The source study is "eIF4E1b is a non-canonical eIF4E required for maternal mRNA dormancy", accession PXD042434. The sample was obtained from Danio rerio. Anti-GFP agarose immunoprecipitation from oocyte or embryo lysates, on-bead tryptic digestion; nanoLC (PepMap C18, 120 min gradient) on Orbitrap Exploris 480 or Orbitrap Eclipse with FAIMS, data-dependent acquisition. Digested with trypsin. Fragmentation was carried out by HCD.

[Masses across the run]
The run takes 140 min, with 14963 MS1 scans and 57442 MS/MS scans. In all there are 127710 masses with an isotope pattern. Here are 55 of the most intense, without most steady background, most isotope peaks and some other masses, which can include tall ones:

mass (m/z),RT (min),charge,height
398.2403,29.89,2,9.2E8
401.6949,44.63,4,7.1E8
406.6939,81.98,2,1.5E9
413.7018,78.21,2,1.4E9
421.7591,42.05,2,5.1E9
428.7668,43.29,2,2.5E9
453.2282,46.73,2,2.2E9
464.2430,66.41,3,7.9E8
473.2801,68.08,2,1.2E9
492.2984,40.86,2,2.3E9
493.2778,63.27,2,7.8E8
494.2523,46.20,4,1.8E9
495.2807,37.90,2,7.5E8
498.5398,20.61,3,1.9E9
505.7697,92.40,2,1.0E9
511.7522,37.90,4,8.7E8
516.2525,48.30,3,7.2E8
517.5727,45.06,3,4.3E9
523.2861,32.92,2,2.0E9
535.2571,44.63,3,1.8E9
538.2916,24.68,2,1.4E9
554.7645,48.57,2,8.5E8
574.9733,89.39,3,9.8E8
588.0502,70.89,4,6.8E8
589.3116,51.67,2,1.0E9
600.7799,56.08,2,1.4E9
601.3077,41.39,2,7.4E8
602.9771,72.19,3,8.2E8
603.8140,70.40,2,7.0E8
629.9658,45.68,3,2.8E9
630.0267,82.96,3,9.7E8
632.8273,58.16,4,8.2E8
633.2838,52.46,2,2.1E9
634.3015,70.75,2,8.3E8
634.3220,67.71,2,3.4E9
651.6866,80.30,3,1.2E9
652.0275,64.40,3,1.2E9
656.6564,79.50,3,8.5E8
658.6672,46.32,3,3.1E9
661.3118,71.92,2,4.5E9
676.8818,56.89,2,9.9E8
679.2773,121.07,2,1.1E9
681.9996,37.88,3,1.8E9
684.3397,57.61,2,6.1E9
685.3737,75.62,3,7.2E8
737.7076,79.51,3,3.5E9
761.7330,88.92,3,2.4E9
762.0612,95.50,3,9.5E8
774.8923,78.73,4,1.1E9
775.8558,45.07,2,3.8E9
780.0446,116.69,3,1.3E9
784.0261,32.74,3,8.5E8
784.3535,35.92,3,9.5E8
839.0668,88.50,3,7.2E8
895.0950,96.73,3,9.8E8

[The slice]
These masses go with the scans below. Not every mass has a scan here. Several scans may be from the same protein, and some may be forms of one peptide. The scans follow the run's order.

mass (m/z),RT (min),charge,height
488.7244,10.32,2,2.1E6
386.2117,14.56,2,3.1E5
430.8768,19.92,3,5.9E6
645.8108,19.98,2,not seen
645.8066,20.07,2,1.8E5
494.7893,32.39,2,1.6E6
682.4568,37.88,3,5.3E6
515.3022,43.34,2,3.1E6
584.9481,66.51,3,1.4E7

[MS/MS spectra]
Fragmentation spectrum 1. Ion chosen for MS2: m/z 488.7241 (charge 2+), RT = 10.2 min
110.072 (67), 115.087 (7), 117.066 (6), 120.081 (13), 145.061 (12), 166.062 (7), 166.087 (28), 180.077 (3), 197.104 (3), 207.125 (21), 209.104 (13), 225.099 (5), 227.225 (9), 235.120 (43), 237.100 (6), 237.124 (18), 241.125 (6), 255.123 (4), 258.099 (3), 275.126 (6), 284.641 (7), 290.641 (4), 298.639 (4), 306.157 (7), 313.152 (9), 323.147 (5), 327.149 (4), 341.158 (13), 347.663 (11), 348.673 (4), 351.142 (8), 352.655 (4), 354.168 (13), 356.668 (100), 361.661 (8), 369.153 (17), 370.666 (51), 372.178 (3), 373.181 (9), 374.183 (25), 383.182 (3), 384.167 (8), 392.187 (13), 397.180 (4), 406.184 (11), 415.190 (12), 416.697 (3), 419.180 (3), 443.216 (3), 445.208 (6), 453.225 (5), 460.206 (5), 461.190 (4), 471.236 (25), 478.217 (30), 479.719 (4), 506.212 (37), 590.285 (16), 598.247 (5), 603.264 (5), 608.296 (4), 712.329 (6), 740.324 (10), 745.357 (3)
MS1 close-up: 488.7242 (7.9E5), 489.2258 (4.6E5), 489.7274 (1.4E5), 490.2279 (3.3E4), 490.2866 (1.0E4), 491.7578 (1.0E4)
Top candidate: SGSHHPHAF
Est. probability: 99%
Labelled peaks:
110.072 → imm. H
117.066 → a2
120.081 → imm. F
145.061 → b2
166.087 → y1
197.104 → int SH-CO
207.125 → int HP-CO
209.104 → int HA
225.099 → int SH
235.120 → int HP
237.124 → y2
275.126 → int HH
306.157 → int PHA
341.158 → a4
351.142 → b4-H2O
361.661 → b7-H2O++
369.153 → b4
370.666 → b7++
372.178 → int HHP
373.181 → y6++
374.183 → y3
397.180 → b8-H2O++
406.184 → b8++
416.697 → y7++
419.180 → int GSHH
443.216 → int HPHA
445.208 → y8++
453.225 → y4-H2O
471.236 → y4
478.217 → a5
479.719 → parent-H2O++
506.212 → b5
603.264 → b6
608.296 → y5
712.329 → a7
740.324 → b7
745.357 → y6

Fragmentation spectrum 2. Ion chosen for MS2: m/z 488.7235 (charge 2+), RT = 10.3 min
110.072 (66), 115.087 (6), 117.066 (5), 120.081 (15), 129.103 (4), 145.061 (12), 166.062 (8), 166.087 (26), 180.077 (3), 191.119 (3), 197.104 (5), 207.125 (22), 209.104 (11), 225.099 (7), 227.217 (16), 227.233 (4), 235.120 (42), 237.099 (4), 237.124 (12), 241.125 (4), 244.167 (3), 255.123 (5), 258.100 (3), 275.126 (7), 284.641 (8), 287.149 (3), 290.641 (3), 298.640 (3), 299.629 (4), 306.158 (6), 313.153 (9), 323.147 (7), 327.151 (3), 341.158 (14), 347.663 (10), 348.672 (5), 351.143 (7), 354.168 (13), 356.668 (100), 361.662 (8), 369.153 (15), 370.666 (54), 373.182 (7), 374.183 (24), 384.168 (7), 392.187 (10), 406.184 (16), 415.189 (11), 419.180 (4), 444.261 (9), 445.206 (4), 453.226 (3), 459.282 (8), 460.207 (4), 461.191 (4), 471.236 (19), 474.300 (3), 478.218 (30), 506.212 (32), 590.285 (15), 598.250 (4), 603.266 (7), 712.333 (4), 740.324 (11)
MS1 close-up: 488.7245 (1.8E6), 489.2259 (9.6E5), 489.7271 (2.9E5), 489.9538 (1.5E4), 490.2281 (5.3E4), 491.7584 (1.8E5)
The same precursor as scan 1 and at about the same time. The peaks in common include that scan's b7++, b8++, y1, y2, y3, y4, y6++ and y8++.
Top candidate: SGSHHPHAF
Est. probability: 99%
Labelled peaks:
110.072 → imm. H
117.066 → a2
120.081 → imm. F
145.061 → b2
166.087 → y1
197.104 → int SH-CO
207.125 → int HP-CO
209.104 → int HA
225.099 → int SH
235.120 → int HP
237.124 → y2
275.126 → int HH
306.158 → int PHA
341.158 → a4
351.143 → b4-H2O
361.662 → b7-H2O++
369.153 → b4
370.666 → b7++
373.182 → y6++
374.183 → y3
406.184 → b8++
419.180 → int GSHH
445.206 → y8++
453.226 → y4-H2O
471.236 → y4
478.218 → a5
506.212 → b5
603.266 → b6
712.333 → a7
740.324 → b7

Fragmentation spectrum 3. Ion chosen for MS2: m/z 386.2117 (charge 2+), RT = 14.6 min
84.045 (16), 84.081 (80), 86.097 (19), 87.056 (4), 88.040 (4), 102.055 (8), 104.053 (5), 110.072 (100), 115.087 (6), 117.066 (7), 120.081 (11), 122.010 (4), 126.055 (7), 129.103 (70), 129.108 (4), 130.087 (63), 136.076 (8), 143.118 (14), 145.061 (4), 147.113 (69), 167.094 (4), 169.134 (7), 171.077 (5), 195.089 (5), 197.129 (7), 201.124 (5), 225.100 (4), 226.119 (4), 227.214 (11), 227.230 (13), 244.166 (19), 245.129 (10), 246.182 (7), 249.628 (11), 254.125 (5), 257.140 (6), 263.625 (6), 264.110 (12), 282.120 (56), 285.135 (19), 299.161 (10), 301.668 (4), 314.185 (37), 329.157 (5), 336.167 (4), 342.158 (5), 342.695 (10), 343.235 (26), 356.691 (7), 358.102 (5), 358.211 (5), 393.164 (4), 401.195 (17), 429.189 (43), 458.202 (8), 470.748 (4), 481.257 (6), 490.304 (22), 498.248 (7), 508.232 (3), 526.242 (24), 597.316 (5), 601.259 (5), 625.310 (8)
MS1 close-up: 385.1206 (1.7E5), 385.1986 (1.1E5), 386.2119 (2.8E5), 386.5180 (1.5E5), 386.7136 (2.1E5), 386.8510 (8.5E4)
Top candidate: SGHFPVK
Est. probability: 99%
Labelled peaks:
84.081 → imm. K-NH3
110.072 → imm. H
117.066 → a2
120.081 → imm. F
129.103 → y1-H2O
130.087 → y1-NH3
145.061 → b2
147.113 → y1
167.094 → int GH-CO
169.134 → int PV-CO
195.089 → int GH
197.129 → int PV
245.129 → int FP
246.182 → y2
254.125 → a3
257.140 → int HF-CO
263.625 → b5++
264.110 → b3-H2O
282.120 → b3
285.135 → int HF
314.185 → y5++
342.158 → int GHF
342.695 → y6++
343.235 → y3
401.195 → a4
429.189 → b4
481.257 → int HFPV
490.304 → y4
498.248 → a5
508.232 → b5-H2O
526.242 → b5
597.316 → a6
625.310 → b6

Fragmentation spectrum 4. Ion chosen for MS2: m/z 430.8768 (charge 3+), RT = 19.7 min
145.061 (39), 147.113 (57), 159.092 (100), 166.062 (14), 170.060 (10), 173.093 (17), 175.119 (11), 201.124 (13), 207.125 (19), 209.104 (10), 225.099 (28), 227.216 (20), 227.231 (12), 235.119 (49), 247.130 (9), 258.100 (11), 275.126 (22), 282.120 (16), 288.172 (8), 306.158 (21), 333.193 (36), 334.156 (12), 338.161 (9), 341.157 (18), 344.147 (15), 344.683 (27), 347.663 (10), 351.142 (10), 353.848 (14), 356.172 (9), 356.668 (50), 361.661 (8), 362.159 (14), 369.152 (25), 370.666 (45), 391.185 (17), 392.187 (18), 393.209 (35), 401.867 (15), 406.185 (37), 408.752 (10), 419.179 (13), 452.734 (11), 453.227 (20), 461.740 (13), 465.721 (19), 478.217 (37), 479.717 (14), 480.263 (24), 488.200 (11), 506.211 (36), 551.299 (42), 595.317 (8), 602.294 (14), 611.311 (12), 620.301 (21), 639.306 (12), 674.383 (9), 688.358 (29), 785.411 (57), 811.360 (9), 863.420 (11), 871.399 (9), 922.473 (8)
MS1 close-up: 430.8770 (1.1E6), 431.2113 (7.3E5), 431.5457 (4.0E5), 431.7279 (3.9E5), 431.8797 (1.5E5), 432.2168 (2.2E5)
Against scan 1, the neutral mass is about 314.17 Da heavier. Recurring here: scan 1's b2, b4, b5, b7++ and b8++. Moved by the same mass: scan 1's y1 to 480.263 (y3 here), y2 to 551.299 (y4 here), y3 to 688.358 (y5 here), y4 to 785.411 (y6 here), y5 to 922.473 (y7 here).
Top candidate: SGSHHPHAFWK
Est. probability: 99%
Labelled peaks:
145.061 → b2
147.113 → y1
159.092 → imm. W
207.125 → int HP-CO
209.104 → int HA
225.099 → int SH
235.119 → int HP
247.130 → int HH-CO
275.126 → int HH
282.120 → int GSH
306.158 → int PHA
333.193 → y2
334.156 → int FW
341.157 → a4
344.147 → int SHH-H2O
344.683 → y5++
351.142 → b4-H2O
353.848 → y8+++
356.172 → int HAF
361.661 → b7-H2O++
362.159 → int SHH
369.152 → b4
370.666 → b7++
393.209 → y6++
401.867 → y10+++
406.185 → b8++
419.179 → int GSHH
453.227 → y7-NH3++
461.740 → y7++
478.217 → a5
479.717 → b9++
480.263 → y3
488.200 → b5-H2O
506.211 → b5
551.299 → y4
602.294 → y10++
639.306 → int PHAFW
688.358 → y5
785.411 → y6
811.360 → b8
922.473 → y7

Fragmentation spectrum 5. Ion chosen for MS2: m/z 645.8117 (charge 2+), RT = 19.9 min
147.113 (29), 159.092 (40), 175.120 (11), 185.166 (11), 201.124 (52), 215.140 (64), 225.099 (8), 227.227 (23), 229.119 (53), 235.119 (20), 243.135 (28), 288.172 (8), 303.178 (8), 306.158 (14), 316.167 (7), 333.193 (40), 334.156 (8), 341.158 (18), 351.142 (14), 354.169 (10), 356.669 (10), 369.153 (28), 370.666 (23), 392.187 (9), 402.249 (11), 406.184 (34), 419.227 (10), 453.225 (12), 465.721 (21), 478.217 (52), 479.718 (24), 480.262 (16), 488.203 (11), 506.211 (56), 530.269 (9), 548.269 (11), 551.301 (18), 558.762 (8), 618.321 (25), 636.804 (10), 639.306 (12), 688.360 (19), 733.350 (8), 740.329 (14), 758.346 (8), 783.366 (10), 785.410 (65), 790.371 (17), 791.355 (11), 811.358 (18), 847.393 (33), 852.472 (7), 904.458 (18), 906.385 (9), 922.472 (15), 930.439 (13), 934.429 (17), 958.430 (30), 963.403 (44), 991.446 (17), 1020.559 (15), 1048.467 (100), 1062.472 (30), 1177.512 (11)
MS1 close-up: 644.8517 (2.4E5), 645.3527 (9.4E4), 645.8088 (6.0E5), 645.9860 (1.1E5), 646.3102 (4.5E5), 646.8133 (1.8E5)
Same neutral mass as scan 4, at another charge and at about the same time. The peaks in common include that scan's b9++, y1, y2, y3, y4, y5, y6 and y7.
Top candidate: SGSHHPHAFWK
Est. probability: 99%
Labelled peaks:
147.113 → y1
159.092 → imm. W
306.158 → int PHA
316.167 → y2-NH3
333.193 → y2
341.158 → a4
351.142 → b4-H2O
369.153 → b4
370.666 → b7++
406.184 → b8++
453.225 → y7-NH3++
478.217 → a5
479.718 → b9++
480.262 → y3
488.203 → b5-H2O
506.211 → b5
530.269 → y8++
551.301 → y4
636.804 → parent-H2O++
639.306 → int PHAFW
688.360 → y5
740.329 → b7
783.366 → a8
785.410 → y6
811.358 → b8
922.472 → y7
930.439 → a9
958.430 → b9

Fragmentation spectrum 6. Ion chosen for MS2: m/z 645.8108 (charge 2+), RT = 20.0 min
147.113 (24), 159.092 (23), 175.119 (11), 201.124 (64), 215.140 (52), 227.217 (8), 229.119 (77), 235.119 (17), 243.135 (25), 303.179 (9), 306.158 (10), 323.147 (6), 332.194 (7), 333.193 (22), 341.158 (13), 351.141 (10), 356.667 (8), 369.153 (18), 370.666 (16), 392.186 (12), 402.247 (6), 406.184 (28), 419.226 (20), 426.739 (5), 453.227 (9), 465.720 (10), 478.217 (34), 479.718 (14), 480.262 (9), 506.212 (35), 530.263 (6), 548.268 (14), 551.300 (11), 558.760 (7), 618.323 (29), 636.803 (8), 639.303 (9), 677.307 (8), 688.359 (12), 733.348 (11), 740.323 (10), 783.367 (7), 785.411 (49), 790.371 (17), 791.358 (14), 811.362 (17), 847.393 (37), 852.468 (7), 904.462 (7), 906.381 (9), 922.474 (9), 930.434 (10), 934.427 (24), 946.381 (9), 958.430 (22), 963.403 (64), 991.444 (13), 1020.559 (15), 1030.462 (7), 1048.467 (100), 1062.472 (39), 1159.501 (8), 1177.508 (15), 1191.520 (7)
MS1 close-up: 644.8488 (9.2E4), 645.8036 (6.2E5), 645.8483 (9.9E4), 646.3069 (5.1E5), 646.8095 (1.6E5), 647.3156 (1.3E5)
The same neutral mass as scan 4, at another charge and at about the same time. The peaks in common include that scan's b9++, y1, y2, y3, y4, y5, y6 and y7.
Top candidate: SGSHHPHAFWK
Est. probability: 99%
Labelled peaks:
147.113 → y1
159.092 → imm. W
306.158 → int PHA
333.193 → y2
341.158 → a4
351.141 → b4-H2O
369.153 → b4
370.666 → b7++
406.184 → b8++
453.227 → y7-NH3++
478.217 → a5
479.718 → b9++
480.262 → y3
506.212 → b5
530.263 → y8++
551.300 → y4
636.803 → parent-H2O++
639.303 → int PHAFW
688.359 → y5
740.323 → b7
783.367 → a8
785.411 → y6
811.362 → b8
922.474 → y7
930.434 → a9
958.430 → b9

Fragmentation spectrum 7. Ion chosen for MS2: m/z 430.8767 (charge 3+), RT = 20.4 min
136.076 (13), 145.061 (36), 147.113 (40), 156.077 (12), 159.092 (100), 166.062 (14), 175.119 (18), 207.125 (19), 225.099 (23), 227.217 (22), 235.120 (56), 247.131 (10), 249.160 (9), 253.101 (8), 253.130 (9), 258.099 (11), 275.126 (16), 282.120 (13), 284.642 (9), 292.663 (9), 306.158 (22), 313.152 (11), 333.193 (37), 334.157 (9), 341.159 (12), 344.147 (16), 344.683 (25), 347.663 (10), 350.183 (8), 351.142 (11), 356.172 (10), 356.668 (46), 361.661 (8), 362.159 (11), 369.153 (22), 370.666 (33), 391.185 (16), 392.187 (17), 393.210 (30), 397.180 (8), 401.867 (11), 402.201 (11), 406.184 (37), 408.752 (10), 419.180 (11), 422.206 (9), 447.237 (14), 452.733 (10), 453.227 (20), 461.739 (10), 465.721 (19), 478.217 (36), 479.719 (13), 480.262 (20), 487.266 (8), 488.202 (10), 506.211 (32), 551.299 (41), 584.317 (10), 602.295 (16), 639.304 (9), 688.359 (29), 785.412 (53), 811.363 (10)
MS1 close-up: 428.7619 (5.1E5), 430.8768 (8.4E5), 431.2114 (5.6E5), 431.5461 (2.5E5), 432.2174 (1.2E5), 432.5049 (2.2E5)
Same precursor as scan 4. Shared peaks include scan 4's y4, y5, y5++, y6, y6++, y7++, y10++ and y10+++.
Top candidate: SGSHHPHAFWK
Est. probability: 99%
Labelled peaks:
145.061 → b2
147.113 → y1
159.092 → imm. W
207.125 → int HP-CO
225.099 → int SH
235.120 → int HP
247.131 → int HH-CO
275.126 → int HH
282.120 → int GSH
306.158 → int PHA
333.193 → y2
334.157 → int FW
341.159 → a4
344.147 → int SHH-H2O
344.683 → y5++
351.142 → b4-H2O
356.172 → int HAF
361.661 → b7-H2O++
362.159 → int SHH
369.153 → b4
370.666 → b7++
393.210 → y6++
397.180 → b8-H2O++
401.867 → y10+++
402.201 → y10+++ isotope
406.184 → b8++
419.180 → int GSHH
453.227 → y7-NH3++
461.739 → y7++
478.217 → a5
479.719 → b9++
480.262 → y3
488.202 → b5-H2O
506.211 → b5
551.299 → y4
602.295 → y10++
639.304 → int PHAFW
688.359 → y5
785.412 → y6
811.363 → b8

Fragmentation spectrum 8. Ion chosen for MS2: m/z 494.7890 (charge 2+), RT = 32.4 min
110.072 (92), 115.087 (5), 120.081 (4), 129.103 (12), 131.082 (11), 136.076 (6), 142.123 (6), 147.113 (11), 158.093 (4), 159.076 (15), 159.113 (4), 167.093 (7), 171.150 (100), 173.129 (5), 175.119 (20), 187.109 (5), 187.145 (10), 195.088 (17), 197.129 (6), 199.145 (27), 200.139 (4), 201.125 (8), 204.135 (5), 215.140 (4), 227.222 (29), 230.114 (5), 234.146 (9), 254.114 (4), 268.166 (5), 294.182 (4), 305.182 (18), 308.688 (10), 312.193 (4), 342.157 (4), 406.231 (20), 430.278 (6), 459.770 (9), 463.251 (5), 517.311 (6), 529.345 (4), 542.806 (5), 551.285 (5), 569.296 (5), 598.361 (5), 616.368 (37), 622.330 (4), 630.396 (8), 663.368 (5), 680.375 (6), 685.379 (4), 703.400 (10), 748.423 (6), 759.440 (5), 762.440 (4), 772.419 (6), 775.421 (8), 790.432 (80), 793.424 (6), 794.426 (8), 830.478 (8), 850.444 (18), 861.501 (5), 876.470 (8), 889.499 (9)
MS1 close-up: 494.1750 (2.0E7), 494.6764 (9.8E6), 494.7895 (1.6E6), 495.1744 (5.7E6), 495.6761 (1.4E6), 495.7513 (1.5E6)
Top candidate: VVSSPLTTGK
Est. probability: 99%
Labelled peaks:
129.103 → y1-H2O
131.082 → int TG-CO
147.113 → y1
159.076 → int TG
171.150 → a2
187.109 → y2-NH3
187.145 → int LT-CO
197.129 → int LT-H2O
199.145 → b2
204.135 → y2
215.140 → int LT
268.166 → b3-H2O
294.182 → int PLT-H2O
305.182 → y3
308.688 → y6++
312.193 → int PLT
406.231 → y4
598.361 → y6-H2O
616.368 → y6
703.400 → y7
772.419 → y8-H2O
790.432 → y8
889.499 → y9

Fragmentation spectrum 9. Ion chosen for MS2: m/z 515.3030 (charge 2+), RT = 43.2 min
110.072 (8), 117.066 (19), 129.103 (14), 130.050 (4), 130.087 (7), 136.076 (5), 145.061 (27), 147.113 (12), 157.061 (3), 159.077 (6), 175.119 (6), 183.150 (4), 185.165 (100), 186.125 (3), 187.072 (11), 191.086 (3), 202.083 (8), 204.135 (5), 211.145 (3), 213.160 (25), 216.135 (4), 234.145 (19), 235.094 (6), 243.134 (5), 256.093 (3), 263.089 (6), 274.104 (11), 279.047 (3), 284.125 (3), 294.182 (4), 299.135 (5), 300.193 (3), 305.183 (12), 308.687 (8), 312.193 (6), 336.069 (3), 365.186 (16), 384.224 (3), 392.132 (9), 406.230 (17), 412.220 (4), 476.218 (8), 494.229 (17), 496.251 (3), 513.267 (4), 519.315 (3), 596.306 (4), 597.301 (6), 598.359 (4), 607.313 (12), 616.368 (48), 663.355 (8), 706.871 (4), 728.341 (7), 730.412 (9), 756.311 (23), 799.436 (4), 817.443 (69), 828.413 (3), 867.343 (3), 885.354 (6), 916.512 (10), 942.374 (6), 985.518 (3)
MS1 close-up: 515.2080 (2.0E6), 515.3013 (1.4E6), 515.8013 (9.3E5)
Top candidate: LVSNPLTTGK
Est. probability: 99%
Labelled peaks:
129.103 → y1-H2O
130.087 → y1-NH3
147.113 → y1
159.077 → int TG
183.150 → int PL-CO
185.165 → a2
186.125 → y2-H2O
202.083 → int SN
204.135 → y2
211.145 → int PL
213.160 → b2
294.182 → int PLT-H2O
299.135 → int SNP
300.193 → b3
305.183 → y3
308.687 → y6++
312.193 → int PLT
406.230 → y4
412.220 → int SNPL
519.315 → y5
598.359 → y6-H2O
616.368 → y6
730.412 → y7
799.436 → y8-H2O
817.443 → y8
916.512 → y9

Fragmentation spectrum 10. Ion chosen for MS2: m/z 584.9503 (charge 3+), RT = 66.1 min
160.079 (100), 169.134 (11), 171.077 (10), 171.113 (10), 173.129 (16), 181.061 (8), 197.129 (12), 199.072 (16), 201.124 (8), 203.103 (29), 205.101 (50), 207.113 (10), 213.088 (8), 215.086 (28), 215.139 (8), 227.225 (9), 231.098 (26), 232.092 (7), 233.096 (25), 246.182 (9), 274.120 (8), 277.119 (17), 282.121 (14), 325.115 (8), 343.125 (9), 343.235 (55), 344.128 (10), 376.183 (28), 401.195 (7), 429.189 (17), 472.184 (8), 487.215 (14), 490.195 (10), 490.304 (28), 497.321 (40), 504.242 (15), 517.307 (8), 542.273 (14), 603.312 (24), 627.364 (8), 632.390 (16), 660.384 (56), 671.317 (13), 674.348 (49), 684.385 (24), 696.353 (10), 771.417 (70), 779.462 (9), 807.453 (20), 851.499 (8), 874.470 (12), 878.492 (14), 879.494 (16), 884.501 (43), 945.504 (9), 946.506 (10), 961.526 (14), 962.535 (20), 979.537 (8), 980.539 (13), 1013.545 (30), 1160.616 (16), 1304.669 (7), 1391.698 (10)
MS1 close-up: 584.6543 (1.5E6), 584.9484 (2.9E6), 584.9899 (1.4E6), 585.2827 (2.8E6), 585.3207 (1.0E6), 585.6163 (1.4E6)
Compared with scan 3, the neutral mass is about 981.42 Da heavier. The peaks in common include that scan's y2, y3 and y4.
Top candidate: MTESGSFEISGHFPVK
Est. probability: 99%
Labelled peaks:
205.101 → a2
215.086 → b2-H2O
232.092 → int SGS
233.096 → b2
246.182 → y2
282.121 → int SGH
343.235 → y3
344.128 → b3-H2O
429.189 → int SGHF
490.304 → y4
627.364 → y5
684.385 → y6
696.353 → y13++
771.417 → y7
884.501 → y8
1013.545 → y9
1160.616 → y10
1304.669 → y12
1391.698 → y13
Likely interfering peptide: RVIQYFATVAVQGGDK (3+), giving y4 376.183, b4 497.321, y5 504.242, y6 603.312, b5 660.384, y7 674.348, b6 807.453, y9 874.470, b7 878.492, y10 945.504, b8 979.537

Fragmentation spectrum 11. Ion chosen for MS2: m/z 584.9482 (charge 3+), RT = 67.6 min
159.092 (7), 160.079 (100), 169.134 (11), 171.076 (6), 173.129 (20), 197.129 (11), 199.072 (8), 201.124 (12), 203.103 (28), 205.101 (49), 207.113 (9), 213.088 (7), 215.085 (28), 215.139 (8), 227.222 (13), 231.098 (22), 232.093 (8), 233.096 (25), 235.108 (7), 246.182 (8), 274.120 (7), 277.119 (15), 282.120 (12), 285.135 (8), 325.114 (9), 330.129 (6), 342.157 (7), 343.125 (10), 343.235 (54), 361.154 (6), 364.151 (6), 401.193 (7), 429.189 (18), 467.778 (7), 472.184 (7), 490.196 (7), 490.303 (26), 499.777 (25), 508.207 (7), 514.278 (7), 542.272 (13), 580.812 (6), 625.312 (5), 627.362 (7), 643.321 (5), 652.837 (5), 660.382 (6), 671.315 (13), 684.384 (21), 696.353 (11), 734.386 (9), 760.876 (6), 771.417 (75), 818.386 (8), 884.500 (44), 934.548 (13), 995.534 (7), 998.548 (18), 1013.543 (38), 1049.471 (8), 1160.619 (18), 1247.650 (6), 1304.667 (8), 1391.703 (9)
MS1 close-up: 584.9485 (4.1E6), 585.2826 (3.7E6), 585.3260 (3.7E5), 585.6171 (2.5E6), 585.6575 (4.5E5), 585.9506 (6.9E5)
The same precursor as scan 10, but 2 min later. Recurring here: that scan's y6, y7, y8, y9, y10, y12, y13 and y13++.
Top candidate: MTESGSFEISGHFPVK
Est. probability: 99%
Labelled peaks:
169.134 → int PV-CO
173.129 → int IS-CO
197.129 → int PV
201.124 → int IS
203.103 → int TE-CO
205.101 → a2
207.113 → int SF-CO
213.088 → int TE-H2O
215.085 → b2-H2O
231.098 → int TE
232.093 → int SGS
233.096 → b2
235.108 → int SF
246.182 → y2
277.119 → int FE
282.120 → int SGH
285.135 → int HF
342.157 → int GHF
343.235 → y3
364.151 → int SFE
429.189 → int SGHF
490.303 → y4
580.812 → y10++
627.362 → y5
652.837 → y12++
684.384 → y6
696.353 → y13++
760.876 → y14++
771.417 → y7
884.500 → y8
995.534 → y9-H2O
1013.543 → y9
1160.619 → y10
1247.650 → y11
1304.667 → y12
1391.703 → y13

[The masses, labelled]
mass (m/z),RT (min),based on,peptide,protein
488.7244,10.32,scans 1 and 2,SGSHHPHAF,Uncharacterized protein (A0AC58IMU3)
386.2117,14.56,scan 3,SGHFPVK,Uncharacterized protein (A0AC58IMU3)
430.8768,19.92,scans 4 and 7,SGSHHPHAFWK,Uncharacterized protein (A0AC58IMU3)
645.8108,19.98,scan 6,SGSHHPHAFWK,Uncharacterized protein (A0AC58IMU3)
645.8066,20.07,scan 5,SGSHHPHAFWK,Uncharacterized protein (A0AC58IMU3)
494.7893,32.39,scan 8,VVSSPLTTGK,Uncharacterized protein (A0AC58IMU3)
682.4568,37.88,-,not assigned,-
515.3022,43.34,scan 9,LVSNPLTTGK,Uncharacterized protein (A0AC58IMU3)
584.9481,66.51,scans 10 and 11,MTESGSFEISGHFPVK,Uncharacterized protein (A0AC58IMU3)

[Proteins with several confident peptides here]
- Scans 1, 2, 3, 4, 5, 6, 7, 8, 9, 10 and 11: 6 peptides of Uncharacterized protein (LOC108179134, A0AC58IMU3). These scans cover residues 2086-2095, 2139-2164 and 2167-2177 of its 2209 residues.